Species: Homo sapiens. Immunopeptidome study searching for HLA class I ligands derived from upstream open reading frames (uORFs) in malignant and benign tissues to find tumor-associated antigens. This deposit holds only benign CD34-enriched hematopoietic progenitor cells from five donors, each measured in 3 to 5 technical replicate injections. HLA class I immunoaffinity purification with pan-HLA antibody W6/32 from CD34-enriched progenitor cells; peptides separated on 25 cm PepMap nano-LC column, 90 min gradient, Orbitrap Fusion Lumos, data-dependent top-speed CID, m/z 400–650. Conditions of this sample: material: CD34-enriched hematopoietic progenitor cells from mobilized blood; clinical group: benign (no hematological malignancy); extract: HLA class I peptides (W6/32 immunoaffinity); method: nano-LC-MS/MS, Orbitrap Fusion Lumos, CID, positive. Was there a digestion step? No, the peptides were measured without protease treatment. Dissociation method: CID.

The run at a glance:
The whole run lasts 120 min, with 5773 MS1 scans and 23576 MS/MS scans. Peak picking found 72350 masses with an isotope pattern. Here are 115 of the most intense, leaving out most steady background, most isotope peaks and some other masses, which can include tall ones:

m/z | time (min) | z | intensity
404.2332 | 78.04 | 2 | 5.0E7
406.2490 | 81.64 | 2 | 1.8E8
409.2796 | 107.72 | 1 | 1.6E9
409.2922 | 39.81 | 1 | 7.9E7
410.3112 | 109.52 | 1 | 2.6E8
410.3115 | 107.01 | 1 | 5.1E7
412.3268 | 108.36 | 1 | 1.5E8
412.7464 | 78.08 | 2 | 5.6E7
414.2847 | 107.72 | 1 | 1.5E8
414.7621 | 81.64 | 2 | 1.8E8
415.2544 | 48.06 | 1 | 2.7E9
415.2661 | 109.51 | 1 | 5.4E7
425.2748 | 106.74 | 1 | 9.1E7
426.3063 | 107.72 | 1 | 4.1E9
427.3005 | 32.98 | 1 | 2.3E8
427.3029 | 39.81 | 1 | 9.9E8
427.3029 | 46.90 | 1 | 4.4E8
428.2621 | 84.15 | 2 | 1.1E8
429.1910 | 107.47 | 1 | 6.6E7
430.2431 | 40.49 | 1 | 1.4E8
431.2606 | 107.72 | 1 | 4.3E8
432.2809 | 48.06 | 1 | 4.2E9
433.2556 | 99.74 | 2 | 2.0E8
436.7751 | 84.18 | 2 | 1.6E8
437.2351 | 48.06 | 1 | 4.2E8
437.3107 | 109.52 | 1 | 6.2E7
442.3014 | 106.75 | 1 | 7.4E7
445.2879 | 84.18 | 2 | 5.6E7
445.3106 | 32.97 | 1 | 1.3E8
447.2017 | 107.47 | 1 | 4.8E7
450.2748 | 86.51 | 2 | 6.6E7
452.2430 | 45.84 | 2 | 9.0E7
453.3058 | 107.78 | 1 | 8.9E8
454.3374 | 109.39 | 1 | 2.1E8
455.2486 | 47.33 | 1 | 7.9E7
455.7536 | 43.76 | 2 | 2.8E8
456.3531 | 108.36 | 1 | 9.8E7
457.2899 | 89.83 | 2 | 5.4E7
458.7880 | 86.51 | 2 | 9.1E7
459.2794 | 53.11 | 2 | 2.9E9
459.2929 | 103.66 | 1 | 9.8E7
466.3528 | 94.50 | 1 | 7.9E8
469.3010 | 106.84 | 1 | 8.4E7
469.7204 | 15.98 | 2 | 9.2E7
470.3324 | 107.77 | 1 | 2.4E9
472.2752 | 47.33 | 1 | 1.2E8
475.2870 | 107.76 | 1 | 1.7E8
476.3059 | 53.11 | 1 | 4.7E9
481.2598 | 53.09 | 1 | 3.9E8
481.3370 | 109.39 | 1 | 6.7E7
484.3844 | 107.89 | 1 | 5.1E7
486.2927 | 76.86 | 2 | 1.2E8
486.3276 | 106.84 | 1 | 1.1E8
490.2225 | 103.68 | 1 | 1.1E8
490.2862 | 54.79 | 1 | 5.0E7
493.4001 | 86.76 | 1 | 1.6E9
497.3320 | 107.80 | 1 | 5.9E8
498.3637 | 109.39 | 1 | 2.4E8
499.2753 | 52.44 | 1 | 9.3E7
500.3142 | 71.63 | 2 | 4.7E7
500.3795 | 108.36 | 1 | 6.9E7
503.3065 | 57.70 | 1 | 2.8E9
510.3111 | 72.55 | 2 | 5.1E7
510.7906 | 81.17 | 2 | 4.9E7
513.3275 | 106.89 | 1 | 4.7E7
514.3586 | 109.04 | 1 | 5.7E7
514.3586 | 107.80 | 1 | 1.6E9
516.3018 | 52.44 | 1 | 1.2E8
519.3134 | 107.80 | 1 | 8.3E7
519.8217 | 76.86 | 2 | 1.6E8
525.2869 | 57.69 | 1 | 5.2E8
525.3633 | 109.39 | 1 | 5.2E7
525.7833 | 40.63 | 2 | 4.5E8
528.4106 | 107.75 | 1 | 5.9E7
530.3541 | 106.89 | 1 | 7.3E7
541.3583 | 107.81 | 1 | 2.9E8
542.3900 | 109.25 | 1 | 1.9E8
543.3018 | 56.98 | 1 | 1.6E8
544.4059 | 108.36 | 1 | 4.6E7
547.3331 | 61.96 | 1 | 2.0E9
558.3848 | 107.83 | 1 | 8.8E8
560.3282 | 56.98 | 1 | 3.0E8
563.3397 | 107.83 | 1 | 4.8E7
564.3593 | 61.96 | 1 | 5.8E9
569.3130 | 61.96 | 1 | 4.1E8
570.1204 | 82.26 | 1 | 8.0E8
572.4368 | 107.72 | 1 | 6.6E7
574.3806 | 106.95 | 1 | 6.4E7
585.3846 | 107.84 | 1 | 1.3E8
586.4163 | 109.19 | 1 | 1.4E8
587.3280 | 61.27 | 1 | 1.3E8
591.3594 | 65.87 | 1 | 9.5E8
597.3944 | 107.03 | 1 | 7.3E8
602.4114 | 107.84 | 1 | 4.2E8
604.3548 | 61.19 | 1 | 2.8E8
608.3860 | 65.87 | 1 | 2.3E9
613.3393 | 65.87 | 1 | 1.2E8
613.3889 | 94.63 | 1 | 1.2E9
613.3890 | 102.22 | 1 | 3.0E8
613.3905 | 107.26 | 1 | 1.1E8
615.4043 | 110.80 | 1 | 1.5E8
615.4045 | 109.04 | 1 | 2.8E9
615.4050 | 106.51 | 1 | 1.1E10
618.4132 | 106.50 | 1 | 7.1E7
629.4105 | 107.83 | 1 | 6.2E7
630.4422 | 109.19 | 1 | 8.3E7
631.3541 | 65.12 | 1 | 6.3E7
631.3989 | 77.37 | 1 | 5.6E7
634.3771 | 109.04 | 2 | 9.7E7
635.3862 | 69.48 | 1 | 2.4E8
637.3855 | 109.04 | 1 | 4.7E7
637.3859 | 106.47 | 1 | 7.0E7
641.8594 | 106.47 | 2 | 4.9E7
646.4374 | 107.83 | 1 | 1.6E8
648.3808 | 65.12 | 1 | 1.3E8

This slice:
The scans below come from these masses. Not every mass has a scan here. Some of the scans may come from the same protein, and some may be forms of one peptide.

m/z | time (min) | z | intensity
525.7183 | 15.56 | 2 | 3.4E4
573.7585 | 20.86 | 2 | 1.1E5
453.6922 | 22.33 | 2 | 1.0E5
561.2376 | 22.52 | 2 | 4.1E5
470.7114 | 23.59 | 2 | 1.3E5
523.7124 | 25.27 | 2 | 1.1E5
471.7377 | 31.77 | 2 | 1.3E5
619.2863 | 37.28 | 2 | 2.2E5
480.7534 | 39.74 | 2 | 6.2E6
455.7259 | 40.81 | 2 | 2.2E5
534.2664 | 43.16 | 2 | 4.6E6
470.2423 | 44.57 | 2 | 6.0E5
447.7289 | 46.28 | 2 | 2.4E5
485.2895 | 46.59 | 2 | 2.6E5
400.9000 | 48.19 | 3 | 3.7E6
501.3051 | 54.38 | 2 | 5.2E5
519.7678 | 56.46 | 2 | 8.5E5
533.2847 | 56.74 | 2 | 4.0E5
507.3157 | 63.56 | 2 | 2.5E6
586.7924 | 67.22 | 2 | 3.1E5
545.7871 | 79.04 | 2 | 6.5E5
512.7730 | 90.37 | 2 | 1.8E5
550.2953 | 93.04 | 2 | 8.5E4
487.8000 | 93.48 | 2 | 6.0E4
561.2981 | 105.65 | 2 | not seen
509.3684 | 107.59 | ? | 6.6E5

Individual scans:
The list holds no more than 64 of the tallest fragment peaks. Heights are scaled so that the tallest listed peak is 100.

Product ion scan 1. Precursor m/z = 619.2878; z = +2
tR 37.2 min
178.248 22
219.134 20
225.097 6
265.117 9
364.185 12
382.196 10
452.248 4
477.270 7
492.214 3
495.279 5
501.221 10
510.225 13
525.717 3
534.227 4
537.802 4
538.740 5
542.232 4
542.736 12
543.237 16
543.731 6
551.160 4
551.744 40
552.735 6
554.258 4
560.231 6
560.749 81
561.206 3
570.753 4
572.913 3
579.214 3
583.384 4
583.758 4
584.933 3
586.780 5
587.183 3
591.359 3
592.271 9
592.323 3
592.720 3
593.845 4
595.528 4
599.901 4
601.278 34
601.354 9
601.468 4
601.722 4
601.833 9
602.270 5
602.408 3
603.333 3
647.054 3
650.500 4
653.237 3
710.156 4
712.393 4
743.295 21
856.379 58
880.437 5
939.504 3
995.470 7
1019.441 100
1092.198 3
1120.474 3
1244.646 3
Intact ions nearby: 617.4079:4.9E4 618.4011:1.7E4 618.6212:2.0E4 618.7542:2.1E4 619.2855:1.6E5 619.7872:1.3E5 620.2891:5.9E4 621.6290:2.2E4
Fragment ions: y2 at 219.13, b2 at 225.10, int YT at 265.12, y3-H2O at 364.19, y3 at 382.20, y4-H2O at 477.27, y4 at 495.28, b9-H2O++ at 501.22, b9++ at 510.23, b10-H2O++ at 551.74, b10++ at 560.75, b7 at 743.30, b8 at 856.38, y8-H2O at 880.44, y9-H2O at 995.47, b9 at 1019.44
Peptide: SHDSTSQLYTV - 0.99
Protein: Delta(14)-sterol reductase LBR (LBR, Q14739)

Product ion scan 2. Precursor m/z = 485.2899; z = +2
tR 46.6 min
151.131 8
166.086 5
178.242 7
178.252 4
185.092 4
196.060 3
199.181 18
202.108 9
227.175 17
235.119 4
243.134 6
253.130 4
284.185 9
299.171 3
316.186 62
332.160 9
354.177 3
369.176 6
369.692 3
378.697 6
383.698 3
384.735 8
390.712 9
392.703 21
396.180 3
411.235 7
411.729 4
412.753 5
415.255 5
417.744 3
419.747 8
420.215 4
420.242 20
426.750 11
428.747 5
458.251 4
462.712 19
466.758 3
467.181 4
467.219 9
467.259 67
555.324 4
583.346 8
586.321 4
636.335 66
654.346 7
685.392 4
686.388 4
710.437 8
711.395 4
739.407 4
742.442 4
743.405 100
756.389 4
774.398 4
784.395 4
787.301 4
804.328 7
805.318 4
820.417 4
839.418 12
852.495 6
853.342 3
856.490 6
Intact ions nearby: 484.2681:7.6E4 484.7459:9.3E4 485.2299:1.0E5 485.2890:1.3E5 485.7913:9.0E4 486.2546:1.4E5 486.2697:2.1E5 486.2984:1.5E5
Fragment ions: a2 at 199.18, b2 at 227.18, y4 at 415.26, b8-H2O++ at 417.74, y8-H2O++ at 419.75, b8++ at 426.75, y8++ at 428.75, b5 at 555.32, y6 at 686.39, b7 at 739.41, y7 at 743.41, b8 at 852.50, y8 at 856.49
Peptide: ILGDRPSLV - 0.99
Protein: Periodic tryptophan protein 1 homolog (PWP1, Q13610)

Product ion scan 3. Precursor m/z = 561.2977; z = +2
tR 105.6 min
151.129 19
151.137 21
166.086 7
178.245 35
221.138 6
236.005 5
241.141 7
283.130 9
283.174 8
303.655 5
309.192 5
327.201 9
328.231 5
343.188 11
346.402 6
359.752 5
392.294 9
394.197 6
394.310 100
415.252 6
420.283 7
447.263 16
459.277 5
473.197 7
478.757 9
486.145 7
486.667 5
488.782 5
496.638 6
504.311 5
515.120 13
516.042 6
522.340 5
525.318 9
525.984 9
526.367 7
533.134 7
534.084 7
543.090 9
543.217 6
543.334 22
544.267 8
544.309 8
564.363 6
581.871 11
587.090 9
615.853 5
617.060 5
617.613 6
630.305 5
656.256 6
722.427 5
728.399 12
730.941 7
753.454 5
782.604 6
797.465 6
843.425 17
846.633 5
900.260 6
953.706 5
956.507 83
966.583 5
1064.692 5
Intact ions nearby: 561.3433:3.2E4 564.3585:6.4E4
Fragment ions: y1 at 166.09, y3 at 394.20, b7 at 728.40, b8 at 843.43, b9 at 956.51
Peptide: IPFADALDLF - 0.90
Protein: DNA primase large subunit (PRIM2, P49643)

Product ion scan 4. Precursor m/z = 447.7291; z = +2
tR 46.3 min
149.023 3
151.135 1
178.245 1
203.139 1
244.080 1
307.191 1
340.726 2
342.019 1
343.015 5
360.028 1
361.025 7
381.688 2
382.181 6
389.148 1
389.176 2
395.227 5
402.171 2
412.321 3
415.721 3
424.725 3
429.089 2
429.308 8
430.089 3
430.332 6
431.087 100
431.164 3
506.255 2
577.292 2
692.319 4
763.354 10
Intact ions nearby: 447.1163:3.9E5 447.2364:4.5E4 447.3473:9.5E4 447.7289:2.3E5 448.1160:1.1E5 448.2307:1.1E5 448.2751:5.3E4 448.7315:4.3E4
Fragment ions: y2 at 203.14, b7++ at 382.18, b4 at 506.26, b5 at 577.29, b6 at 692.32, b7 at 763.35
Peptide: MRAFADAL - 0.90
Protein: T-complex protein 1 subunit epsilon (CCT5, P48643)

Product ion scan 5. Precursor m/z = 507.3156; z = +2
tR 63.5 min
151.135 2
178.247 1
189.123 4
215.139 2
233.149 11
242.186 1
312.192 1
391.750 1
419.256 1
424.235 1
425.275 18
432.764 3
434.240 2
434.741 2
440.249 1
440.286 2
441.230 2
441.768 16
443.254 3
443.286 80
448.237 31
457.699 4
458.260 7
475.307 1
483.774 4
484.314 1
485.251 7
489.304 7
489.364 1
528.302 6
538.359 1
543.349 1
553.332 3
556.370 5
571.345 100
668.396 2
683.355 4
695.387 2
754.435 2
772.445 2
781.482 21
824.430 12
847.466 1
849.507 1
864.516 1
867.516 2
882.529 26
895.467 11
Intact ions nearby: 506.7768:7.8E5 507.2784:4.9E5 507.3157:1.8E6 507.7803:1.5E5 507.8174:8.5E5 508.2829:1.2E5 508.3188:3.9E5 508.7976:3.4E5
Fragment ions: y2-H2O at 215.14, y2 at 233.15, b2 at 242.19, b3-NH3 at 312.19, y4-H2O at 425.28, b8-H2O++ at 432.76, b4-H2O at 440.25, b4-NH3 at 441.23, b8++ at 441.77, y4 at 443.29, b4 at 458.26, y5-H2O at 538.36, a5 at 543.35, b5-H2O at 553.33, y5 at 556.37, b5 at 571.35, b6 at 668.40, y7-H2O at 754.44, y7 at 772.45, b7 at 781.48, b8-H2O at 864.52, y8-H2O at 867.52, b8 at 882.53
Peptide: KLSEIPLTL - 0.99
Protein: Tyrosine-protein kinase BAZ1B (BAZ1B, Q9UIG0)
Probably co-isolated: SHLFPLEAV/2 at m/z 506.78, with y2 at 189.12, b4 at 485.25, y5 at 528.30, b6 at 695.39, b7 at 824.43, b8 at 895.47

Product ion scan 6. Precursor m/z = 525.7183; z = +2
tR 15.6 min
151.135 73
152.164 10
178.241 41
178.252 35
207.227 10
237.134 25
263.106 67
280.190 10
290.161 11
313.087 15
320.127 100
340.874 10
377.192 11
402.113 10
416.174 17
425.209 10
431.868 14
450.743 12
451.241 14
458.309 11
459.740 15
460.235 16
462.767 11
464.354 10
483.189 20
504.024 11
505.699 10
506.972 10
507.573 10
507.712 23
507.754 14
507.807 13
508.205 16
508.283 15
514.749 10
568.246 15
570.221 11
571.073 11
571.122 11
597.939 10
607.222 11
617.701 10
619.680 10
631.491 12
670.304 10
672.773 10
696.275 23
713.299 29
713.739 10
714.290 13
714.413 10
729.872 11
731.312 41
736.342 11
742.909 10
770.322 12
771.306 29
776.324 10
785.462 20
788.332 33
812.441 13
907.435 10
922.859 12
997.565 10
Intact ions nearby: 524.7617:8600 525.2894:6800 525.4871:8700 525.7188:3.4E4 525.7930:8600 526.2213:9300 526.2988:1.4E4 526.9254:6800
Fragment ions: y2 at 263.11, y3 at 320.13, y4 at 483.19, b5 at 568.25, y5 at 570.22, b6-H2O at 713.30, b6-NH3 at 714.29, b6 at 731.31, b7-H2O at 770.32, b7-NH3 at 771.31, b7 at 788.33
Peptide: QHQSSYGPM[+15.9949] - 0.99
Protein: Heterogeneous nuclear ribonucleoprotein A0 (HNRNPA0, Q13151)

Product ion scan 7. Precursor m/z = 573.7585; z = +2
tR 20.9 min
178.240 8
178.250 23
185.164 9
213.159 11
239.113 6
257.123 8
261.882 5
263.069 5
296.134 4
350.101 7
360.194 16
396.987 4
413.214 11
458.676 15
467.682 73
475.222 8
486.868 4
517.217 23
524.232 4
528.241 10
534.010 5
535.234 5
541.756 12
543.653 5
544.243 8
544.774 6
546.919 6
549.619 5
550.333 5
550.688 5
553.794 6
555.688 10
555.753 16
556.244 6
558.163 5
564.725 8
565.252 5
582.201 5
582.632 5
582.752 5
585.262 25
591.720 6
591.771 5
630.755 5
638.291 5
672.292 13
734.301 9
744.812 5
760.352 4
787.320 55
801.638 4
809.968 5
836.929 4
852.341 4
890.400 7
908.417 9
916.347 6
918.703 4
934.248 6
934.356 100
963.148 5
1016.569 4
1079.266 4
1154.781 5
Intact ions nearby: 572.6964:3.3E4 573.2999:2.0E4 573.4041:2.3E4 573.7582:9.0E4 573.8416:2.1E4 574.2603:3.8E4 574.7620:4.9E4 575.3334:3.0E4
Fragment ions: a2 at 185.16, b2 at 213.16, y2-H2O at 239.11, y2 at 257.12, int M[+15.9949]D at 263.07, int M[+15.9949]DS at 350.10, b3 at 360.19, y4 at 413.21, y9-H2O++ at 458.68, y9++ at 467.68, b4 at 475.22, y10++ at 517.22, y5 at 528.24, precursor-CH4SO++ at 541.76, b5-H2O at 544.24, y6 at 585.26, y7 at 672.29, b7 at 734.30, y8 at 787.32, b9 at 890.40, y9-H2O at 916.35, y9 at 934.36
Peptide: IVM[+15.9949]DSGDGVTH - 0.99
Protein: Actin, cytoplasmic 2 (ACTG1, P63261) (or a close relative)

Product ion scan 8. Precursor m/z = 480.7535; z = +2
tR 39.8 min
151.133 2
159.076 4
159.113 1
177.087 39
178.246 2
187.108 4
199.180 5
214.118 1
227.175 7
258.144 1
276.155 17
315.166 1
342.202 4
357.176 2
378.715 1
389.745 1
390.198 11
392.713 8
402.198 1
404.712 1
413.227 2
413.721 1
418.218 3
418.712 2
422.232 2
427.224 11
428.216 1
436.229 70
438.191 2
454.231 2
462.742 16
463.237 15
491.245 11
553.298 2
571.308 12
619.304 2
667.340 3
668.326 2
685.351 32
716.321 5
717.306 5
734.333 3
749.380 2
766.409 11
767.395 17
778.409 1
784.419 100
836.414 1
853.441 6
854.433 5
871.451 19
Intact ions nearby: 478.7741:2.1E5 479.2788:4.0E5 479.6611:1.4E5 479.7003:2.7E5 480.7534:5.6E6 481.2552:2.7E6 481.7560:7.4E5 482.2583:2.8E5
Fragment ions: y2-H2O at 159.08, int VS-CO at 159.11, y2 at 177.09, int VS at 187.11, a2 at 199.18, int NV at 214.12, b2 at 227.18, y3-H2O at 258.14, y3 at 276.16, int TNV at 315.17, b3 at 342.20, int LDQ at 357.18, y4 at 390.20, int TNVS at 402.20, y5 at 491.25, b5-H2O at 553.30, b5 at 571.31, y6 at 619.30, b6-H2O at 667.34, b6-NH3 at 668.33, b6 at 685.35, y7-H2O at 716.32, y7-NH3 at 717.31, y7 at 734.33, b7-H2O at 766.41, b7-NH3 at 767.40, b7 at 784.42, b8-H2O at 853.44, b8-NH3 at 854.43, b8 at 871.45
Peptide: ILDQTNVSA - 0.99
Protein: Heterogeneous nuclear ribonucleoprotein U (HNRNPU, Q00839)

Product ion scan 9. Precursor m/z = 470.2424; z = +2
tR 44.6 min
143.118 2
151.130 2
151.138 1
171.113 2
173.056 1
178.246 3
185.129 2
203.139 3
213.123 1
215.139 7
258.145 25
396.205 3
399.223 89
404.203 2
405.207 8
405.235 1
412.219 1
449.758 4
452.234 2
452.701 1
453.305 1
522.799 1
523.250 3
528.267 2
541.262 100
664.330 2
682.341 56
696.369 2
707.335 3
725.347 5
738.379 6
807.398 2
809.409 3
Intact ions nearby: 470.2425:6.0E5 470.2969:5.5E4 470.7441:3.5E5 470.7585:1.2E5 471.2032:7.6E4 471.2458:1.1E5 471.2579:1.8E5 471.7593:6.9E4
Fragment ions: a2 at 143.12, b2 at 171.11, y2 at 215.14, b3 at 258.15, y4 at 399.22, b5 at 412.22, b6-H2O at 523.25, y5 at 528.27, b6 at 541.26, y7-H2O at 664.33, y7 at 682.34, b8-H2O at 707.34, b8 at 725.35
Peptide: GLSPGEPSPV - 0.99
Protein: Phostensin (PPP1R18, Q6NYC8)

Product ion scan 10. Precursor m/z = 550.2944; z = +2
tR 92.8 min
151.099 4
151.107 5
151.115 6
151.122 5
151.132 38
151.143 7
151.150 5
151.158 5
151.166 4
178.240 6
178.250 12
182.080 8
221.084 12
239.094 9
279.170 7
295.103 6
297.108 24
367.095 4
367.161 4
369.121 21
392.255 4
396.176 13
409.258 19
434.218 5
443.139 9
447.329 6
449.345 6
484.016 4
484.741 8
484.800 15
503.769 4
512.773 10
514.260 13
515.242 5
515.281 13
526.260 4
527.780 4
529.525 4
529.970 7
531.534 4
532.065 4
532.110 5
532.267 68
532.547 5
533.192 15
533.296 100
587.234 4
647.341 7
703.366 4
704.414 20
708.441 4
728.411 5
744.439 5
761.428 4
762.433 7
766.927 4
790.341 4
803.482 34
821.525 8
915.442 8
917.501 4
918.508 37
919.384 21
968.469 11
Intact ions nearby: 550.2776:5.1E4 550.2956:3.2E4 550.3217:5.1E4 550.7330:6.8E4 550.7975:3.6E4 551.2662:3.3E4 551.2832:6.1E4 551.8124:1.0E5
Fragment ions: y1 at 182.08, y2 at 297.11, y3 at 396.18, y6 at 703.37, b6 at 704.41, b7 at 803.48, b8 at 918.51
Peptide: WPLPPIVDY - 0.99
Protein: La-related protein 1 (LARP1, Q6PKG0)

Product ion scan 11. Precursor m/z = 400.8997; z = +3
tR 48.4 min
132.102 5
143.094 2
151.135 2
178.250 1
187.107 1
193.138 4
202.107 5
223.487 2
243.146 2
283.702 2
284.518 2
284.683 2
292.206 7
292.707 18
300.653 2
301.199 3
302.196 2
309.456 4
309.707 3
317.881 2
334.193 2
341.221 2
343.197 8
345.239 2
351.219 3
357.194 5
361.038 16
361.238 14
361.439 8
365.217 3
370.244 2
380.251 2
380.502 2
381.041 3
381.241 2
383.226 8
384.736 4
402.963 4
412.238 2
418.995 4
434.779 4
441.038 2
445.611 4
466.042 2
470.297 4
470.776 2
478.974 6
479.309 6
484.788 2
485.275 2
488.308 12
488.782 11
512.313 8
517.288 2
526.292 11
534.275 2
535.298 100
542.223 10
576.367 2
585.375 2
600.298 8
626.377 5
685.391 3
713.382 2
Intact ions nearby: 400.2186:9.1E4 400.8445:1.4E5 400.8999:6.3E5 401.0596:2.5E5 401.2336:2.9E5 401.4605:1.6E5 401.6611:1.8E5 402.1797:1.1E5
Fragment ions: y1 at 132.10, b5++ at 300.65, y5++ at 301.20, b6++ at 357.19, b3 at 370.24, b7-H2O++ at 412.24, y4-H2O at 470.30, b8++ at 470.78, b4 at 485.28, y4 at 488.31, b9-H2O++ at 526.29, b9++ at 535.30, b5 at 600.30, a6 at 685.39, b6 at 713.38
Peptide: KQLDDLKVEL - 0.99
Protein: Large ribosomal subunit protein uL29 (RPL35, P42766)

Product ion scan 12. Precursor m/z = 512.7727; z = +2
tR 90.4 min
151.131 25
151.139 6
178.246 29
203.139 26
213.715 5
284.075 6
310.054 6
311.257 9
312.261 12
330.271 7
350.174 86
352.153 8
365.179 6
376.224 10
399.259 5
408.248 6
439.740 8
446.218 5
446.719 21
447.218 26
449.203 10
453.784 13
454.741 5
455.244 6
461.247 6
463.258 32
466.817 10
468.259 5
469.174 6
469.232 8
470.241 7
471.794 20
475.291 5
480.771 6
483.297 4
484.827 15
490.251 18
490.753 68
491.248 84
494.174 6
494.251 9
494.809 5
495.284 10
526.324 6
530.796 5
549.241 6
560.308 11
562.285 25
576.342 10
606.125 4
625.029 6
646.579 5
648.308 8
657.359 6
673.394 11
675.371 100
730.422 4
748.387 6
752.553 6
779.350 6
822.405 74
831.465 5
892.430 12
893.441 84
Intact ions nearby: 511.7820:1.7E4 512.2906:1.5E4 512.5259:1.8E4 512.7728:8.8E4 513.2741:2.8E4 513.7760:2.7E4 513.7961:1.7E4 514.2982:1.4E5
Fragment ions: y2 at 203.14, y3 at 350.17, y4-CH4SO at 399.26, b4 at 449.20, y4 at 463.26, precursor-CH4SO++ at 480.77, b5 at 562.29, y5 at 576.34, b6-H2O at 657.36, b6 at 675.37, y7 at 748.39, b7 at 822.41, b8 at 893.44
Peptide: YLGDLIM[+15.9949]AL - 0.99
Protein: Delta(14)-sterol reductase LBR (LBR, Q14739) (or a close relative)

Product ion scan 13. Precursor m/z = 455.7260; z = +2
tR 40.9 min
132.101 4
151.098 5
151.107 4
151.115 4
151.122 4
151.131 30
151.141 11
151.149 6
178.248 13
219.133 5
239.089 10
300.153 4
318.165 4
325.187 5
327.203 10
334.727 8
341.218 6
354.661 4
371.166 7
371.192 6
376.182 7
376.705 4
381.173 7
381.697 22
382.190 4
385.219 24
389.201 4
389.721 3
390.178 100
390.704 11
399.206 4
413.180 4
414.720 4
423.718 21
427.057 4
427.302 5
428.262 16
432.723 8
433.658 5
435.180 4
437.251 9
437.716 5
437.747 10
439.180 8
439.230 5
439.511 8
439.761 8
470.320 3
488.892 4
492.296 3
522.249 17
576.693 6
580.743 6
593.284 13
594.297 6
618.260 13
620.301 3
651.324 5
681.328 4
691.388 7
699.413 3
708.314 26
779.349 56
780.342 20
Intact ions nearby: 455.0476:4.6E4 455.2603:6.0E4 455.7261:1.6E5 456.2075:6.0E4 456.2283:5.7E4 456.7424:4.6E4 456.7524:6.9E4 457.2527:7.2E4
Compared with scan 4, this peptide measures about 15.99 Da heavier. Shifted by that mass, divided by the ion's charge: scan 4's b4 to 522.25, b5 to 593.28, b6 to 708.31, b7 to 779.35, b7++ to 390.18.
Fragment ions: y1 at 132.10, y3-H2O at 300.15, y3 at 318.17, b6++ at 354.66, y4-H2O at 371.19, b7-H2O++ at 381.17, y4 at 389.20, b7++ at 390.18, b4 at 522.25, b5 at 593.28, b6 at 708.31, b7 at 779.35
Peptide: M[+15.9949]RAFADAL - 0.99
Protein: T-complex protein 1 subunit epsilon (CCT5, P48643)

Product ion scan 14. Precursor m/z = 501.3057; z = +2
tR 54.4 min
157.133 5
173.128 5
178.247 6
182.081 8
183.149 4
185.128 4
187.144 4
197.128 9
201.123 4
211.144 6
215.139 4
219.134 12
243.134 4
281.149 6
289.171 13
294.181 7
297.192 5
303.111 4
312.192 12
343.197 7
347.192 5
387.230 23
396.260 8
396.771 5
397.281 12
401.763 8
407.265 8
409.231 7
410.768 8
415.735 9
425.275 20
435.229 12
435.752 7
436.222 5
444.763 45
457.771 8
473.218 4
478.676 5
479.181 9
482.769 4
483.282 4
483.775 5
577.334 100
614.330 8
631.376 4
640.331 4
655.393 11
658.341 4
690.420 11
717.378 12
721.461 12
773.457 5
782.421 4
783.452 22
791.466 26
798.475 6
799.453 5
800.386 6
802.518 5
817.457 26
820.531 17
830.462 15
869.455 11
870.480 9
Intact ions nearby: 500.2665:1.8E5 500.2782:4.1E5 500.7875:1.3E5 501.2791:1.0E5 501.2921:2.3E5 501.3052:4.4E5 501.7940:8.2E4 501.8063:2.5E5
Fragment ions: y1 at 182.08, a2 at 183.15, int TL-CO at 187.14, int TL-H2O at 197.13, b2 at 211.14, int TL at 215.14, y2 at 281.15, y5++ at 289.17, b3-H2O at 294.18, int PAK at 297.19, b3 at 312.19, y7-H2O++ at 387.23, int PAKV at 396.26, a4 at 397.28, b8-H2O++ at 401.76, b4-H2O at 407.27, b8++ at 410.77, b4 at 425.28, y8++ at 444.76, y5 at 577.33, y6 at 690.42, b7 at 721.46, y7-H2O at 773.46, y7 at 791.47, b8-H2O at 802.52, b8 at 820.53
Peptide: LPTLPAKVY - 0.99
Protein: Neutrophil cytosol factor 4 (NCF4, Q15080)

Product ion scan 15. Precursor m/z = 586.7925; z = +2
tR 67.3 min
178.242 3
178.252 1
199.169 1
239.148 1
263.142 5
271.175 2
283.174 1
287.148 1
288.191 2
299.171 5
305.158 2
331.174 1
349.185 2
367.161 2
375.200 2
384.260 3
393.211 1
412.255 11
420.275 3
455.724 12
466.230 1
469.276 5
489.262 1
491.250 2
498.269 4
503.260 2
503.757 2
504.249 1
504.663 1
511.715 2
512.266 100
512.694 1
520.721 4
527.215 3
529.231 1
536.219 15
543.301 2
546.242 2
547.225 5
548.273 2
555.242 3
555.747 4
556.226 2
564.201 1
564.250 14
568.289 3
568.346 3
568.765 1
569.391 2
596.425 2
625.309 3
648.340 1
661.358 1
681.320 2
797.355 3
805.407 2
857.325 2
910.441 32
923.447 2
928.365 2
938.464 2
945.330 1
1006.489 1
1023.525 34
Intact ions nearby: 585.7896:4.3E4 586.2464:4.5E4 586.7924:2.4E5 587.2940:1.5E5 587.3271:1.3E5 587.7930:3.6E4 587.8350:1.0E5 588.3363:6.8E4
Fragment ions: y2 at 263.14, b8++ at 455.72, y4 at 491.25, b9-H2O++ at 503.26, b9-NH3++ at 503.76, b9++ at 512.27, y5 at 548.27, b5 at 625.31, y6 at 661.36, b7 at 797.36, b8 at 910.44, y8 at 938.46, b9 at 1023.53
Peptide: HPNYLGDLIM - 0.99
Protein: Delta(14)-sterol reductase LBR (LBR, Q14739) (or a close relative)

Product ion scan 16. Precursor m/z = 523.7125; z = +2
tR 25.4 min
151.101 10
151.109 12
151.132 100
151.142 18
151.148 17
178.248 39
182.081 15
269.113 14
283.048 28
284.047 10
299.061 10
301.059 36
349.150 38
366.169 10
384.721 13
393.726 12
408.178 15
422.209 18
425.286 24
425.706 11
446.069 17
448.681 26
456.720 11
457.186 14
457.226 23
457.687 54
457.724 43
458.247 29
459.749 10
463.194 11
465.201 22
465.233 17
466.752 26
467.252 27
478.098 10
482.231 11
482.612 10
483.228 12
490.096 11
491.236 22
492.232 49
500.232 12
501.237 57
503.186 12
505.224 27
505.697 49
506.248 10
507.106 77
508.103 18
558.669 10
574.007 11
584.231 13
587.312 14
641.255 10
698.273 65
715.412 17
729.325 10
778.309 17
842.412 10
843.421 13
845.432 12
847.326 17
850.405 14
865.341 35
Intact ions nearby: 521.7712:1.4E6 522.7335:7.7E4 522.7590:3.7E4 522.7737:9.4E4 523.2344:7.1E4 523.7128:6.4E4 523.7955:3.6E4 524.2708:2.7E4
Fragment ions: y1 at 182.08, y2 at 269.11, b3 at 349.15, b5 at 463.19, b6-NH3 at 503.19, y7 at 584.23, y8 at 641.26, y9 at 698.27, b10 at 778.31, b11-H2O at 847.33, b11 at 865.34
Peptide: NAYGGGGGGSSY - 0.90
Protein: Heterogeneous nuclear ribonucleoprotein A0 (HNRNPA0, Q13151)

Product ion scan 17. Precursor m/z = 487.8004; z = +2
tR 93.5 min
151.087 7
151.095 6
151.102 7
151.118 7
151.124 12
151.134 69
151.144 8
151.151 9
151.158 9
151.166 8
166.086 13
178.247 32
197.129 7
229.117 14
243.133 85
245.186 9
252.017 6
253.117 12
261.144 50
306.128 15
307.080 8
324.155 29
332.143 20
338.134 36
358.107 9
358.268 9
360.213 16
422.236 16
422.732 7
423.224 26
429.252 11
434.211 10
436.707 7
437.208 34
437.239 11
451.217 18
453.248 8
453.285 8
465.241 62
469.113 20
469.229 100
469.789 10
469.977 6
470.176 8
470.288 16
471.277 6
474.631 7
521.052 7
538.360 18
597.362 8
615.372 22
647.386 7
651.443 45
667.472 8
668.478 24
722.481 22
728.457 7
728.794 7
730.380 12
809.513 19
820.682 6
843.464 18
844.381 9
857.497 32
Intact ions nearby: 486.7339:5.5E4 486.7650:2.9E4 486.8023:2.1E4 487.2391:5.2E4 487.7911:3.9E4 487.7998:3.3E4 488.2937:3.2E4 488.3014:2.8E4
Fragment ions: y1 at 166.09, y2 at 253.12, y3 at 324.16, y4 at 437.24, b5 at 538.36, b6 at 651.44, b7 at 722.48, b8 at 809.51
Peptide: LPITLIASF - 0.90
Protein: La-related protein 1 (LARP1, Q6PKG0)
Probably co-isolated: SLISTILEV/2 at m/z 487.79, with y3 at 360.21, b6 at 615.37, b7 at 728.46, b8 at 857.50

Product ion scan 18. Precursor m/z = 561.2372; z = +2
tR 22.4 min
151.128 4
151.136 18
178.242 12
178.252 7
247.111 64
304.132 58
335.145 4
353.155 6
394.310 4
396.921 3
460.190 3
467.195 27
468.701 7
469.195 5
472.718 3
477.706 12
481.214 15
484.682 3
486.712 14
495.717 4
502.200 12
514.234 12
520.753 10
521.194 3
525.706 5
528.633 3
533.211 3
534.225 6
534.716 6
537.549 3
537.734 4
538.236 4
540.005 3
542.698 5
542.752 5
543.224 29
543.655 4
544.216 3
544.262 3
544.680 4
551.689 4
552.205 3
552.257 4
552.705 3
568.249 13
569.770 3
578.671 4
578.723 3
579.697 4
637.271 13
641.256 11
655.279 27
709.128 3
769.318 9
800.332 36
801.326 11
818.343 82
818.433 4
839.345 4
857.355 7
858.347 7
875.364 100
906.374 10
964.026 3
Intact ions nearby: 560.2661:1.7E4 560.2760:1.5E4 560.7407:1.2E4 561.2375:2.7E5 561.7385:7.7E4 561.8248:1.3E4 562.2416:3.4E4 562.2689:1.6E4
Fragment ions: y2 at 247.11, y3 at 304.13, b3-H2O at 335.15, b3 at 353.16, y4 at 467.20, b9-H2O++ at 477.71, b4 at 481.21, b9++ at 486.71, b5 at 568.25, b6-H2O at 637.27, y6 at 641.26, b6 at 655.28, y7 at 769.32, b7-H2O at 800.33, b7 at 818.34, b8-H2O at 857.36, b8 at 875.36, y8 at 906.37
Peptide: SQHQSSYGPM - 0.99
Protein: Heterogeneous nuclear ribonucleoprotein A0 (HNRNPA0, Q13151)

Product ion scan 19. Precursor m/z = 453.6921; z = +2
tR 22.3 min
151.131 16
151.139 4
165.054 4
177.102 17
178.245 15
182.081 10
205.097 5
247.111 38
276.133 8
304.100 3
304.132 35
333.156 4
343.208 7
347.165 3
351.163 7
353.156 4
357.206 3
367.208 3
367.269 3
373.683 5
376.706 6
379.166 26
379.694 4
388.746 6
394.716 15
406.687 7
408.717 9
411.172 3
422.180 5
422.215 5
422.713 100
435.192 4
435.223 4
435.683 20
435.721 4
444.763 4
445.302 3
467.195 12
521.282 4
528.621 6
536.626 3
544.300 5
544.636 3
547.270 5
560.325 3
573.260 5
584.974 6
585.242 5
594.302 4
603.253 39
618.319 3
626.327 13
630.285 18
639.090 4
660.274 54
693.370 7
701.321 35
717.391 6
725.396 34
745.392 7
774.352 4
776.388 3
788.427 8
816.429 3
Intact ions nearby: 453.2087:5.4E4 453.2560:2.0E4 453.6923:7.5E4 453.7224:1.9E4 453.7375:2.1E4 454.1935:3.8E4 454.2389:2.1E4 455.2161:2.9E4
Relative to scan 18, the neutral mass is about 215.09 Da lighter. The peaks in common include scan 18's y2, y3 and y4. Shifted by that mass, divided by the ion's charge: that scan's b5 to 353.16 (b3 here), b7 to 603.25 (b5 here), b8 to 660.27 (b6 here), b9++ to 379.17 (b7++ here).
Fragment ions: y2 at 247.11, y3 at 304.13, b3 at 353.16, b7++ at 379.17, b4-H2O at 422.18, y4 at 467.20, b5-H2O at 585.24, b5 at 603.25, b6 at 660.27
Peptide: HQSSYGPM - 0.99
Protein: Heterogeneous nuclear ribonucleoprotein A0 (HNRNPA0, Q13151)
Probably co-isolated: GFAGDDAPR/2 at m/z 453.21, with b2 at 205.10, b3 at 276.13, b4 at 333.16, y3 at 343.21, y5 at 573.26, y6 at 630.29, y7 at 701.32

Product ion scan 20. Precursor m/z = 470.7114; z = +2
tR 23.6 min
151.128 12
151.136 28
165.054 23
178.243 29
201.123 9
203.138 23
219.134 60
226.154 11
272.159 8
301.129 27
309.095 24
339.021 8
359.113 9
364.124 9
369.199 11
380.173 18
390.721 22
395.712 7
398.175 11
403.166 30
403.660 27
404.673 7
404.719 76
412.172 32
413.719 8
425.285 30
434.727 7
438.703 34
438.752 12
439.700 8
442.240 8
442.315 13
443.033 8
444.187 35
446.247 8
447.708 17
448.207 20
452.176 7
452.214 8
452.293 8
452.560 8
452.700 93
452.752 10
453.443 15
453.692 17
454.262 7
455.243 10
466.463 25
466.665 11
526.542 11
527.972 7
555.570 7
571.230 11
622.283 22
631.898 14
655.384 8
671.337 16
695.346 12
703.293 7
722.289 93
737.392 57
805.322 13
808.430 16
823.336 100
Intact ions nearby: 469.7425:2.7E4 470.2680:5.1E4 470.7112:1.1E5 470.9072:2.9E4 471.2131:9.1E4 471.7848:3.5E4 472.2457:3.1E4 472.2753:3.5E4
Fragment ions: y2-H2O at 201.12, y2 at 219.13, b2 at 301.13, y7-H2O++ at 380.17, b7-H2O++ at 403.17, b7-NH3++ at 403.66, b7++ at 412.17, y6-H2O at 622.28, b6 at 722.29, b7-H2O at 805.32, b7 at 823.34
Peptide: YHSNGYTV - 0.90
Protein: Phosphatidylinositol 3,4,5-trisphosphate-dependent Rac exchanger 1 protein (PREX1, Q8TCU6)

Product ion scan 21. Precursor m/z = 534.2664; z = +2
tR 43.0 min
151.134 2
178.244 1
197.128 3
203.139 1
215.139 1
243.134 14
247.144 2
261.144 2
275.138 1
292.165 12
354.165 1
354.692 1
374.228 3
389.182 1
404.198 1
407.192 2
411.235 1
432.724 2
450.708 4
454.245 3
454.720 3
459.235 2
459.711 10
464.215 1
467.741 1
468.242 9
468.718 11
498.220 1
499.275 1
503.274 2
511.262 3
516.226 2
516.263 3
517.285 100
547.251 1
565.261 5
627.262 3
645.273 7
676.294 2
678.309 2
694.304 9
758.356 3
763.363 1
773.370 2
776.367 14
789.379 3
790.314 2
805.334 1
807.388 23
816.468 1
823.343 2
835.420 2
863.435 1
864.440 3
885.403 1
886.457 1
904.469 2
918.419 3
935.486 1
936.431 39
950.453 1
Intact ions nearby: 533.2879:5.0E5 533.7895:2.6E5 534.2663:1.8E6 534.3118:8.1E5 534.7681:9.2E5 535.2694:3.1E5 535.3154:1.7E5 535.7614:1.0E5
Fragment ions: y2-H2O at 243.13, y2 at 261.14, b2-NH3 at 275.14, b2 at 292.17, y3 at 374.23, b3-H2O at 389.18, b7++ at 404.20, b3 at 407.19, b8-H2O++ at 459.71, b4 at 464.22, b8++ at 468.72, y4 at 503.27, b5-H2O at 547.25, b5 at 565.26, b6-H2O at 676.29, b6 at 694.30, y7-H2O at 758.36, y7 at 776.37, b7-H2O at 789.38, b7 at 807.39, y8-H2O at 886.46, y8 at 904.47, b8-H2O at 918.42, b8 at 936.43
Peptide: YKDGTELEL - 0.99
Protein: Delta(14)-sterol reductase LBR (LBR, Q14739)

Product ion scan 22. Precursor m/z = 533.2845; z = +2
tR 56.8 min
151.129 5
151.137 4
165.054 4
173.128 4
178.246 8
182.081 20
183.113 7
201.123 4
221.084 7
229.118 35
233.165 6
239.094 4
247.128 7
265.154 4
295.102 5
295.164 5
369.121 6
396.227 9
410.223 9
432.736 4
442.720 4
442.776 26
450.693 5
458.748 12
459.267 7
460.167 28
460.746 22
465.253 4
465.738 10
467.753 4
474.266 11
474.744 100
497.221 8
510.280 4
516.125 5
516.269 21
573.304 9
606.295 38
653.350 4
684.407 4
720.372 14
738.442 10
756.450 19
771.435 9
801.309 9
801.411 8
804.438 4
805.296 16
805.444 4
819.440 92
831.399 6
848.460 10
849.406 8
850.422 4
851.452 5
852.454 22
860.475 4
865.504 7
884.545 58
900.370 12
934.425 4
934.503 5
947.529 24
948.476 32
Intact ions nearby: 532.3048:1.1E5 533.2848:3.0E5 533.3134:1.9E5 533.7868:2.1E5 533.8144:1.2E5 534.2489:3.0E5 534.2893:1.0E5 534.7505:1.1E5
Fragment ions: y2-H2O at 229.12, y2 at 247.13, b7++ at 410.22, b8-H2O++ at 465.74, b8++ at 474.74, b5 at 573.30, b6 at 720.37, b7 at 819.44, b8 at 948.48
Peptide: FPKAEFVEV - 0.99
Protein: Albumin (ALB, P02769, Bos taurus), a common contaminant

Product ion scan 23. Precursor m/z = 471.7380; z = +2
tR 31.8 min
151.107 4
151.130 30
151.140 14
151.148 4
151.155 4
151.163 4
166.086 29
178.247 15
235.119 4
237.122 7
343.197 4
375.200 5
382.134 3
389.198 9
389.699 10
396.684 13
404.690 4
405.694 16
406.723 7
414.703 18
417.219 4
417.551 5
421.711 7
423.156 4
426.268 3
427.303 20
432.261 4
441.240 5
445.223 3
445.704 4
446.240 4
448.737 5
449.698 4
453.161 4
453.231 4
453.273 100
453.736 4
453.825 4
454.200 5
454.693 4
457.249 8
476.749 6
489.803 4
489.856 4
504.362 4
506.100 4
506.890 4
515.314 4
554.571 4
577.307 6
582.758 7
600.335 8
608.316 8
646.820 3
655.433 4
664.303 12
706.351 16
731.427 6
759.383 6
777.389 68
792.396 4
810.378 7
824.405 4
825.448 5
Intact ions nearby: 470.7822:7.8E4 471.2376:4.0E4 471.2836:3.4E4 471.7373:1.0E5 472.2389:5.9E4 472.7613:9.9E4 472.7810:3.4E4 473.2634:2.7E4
Fragment ions: y1 at 166.09, y2 at 237.12, b7++ at 389.20, b5 at 577.31, int PHTQEA at 664.30, b6 at 706.35, b7-H2O at 759.38, b7 at 777.39
Peptide: IPHTQEAF - 0.55 or another sequence or form - 0.45
Protein: Tyrosine-protein kinase BAZ1B (BAZ1B, Q9UIG0), if the peptide is right

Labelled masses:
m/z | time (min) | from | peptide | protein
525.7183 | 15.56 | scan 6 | QHQSSYGPM[+15.9949] | HNRNPA0
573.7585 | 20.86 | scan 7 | IVM[+15.9949]DSGDGVTH | ACTG1 (or a close relative)
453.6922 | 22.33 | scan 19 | HQSSYGPM | HNRNPA0
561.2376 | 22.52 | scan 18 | SQHQSSYGPM | HNRNPA0
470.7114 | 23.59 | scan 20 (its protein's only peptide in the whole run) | YHSNGYTV | PREX1 (rests on one peptide)
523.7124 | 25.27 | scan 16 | NAYGGGGGGSSY | HNRNPA0
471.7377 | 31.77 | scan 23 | IPHTQEAF (uncertain) | BAZ1B, if the peptide is right
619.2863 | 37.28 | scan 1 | SHDSTSQLYTV | LBR
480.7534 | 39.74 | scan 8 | ILDQTNVSA | HNRNPU
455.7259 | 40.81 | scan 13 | M[+15.9949]RAFADAL | CCT5
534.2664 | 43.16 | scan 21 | YKDGTELEL | LBR
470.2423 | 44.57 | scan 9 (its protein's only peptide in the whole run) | GLSPGEPSPV | PPP1R18 (rests on one peptide)
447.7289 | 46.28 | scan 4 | MRAFADAL | CCT5
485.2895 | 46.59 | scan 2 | ILGDRPSLV | PWP1
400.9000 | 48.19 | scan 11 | KQLDDLKVEL | RPL35
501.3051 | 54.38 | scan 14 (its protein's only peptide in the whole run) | LPTLPAKVY | NCF4 (rests on one peptide)
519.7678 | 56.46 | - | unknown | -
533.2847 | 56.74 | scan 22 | FPKAEFVEV | ALB of Bos taurus, a contaminant
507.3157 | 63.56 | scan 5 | KLSEIPLTL | BAZ1B
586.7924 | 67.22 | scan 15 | HPNYLGDLIM | LBR (or a close relative)
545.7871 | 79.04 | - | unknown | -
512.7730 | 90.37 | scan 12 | YLGDLIM[+15.9949]AL | LBR (or a close relative)
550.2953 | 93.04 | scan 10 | WPLPPIVDY | LARP1
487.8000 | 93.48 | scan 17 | LPITLIASF | LARP1
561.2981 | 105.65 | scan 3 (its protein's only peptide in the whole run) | IPFADALDLF | PRIM2 (rests on one peptide)
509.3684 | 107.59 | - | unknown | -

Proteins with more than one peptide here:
- Scans 1, 12, 15 and 21: 4 peptides of Delta(14)-sterol reductase LBR (LBR, Q14739). These scans cover residues 29-39, 41-49 and 545-556 of its 615 residues. 2 of the peptides could also come from a close relative.
- Scans 6, 16, 18 and 19: 4 peptides of Heterogeneous nuclear ribonucleoprotein A0 (HNRNPA0, Q13151). These scans cover residues 232-243 and 259-268 of its 305 residues.
- Scans 10 and 17: 2 peptides of La-related protein 1 (LARP1, Q6PKG0). These scans cover residues 436-444 and 483-491 of its 1096 residues.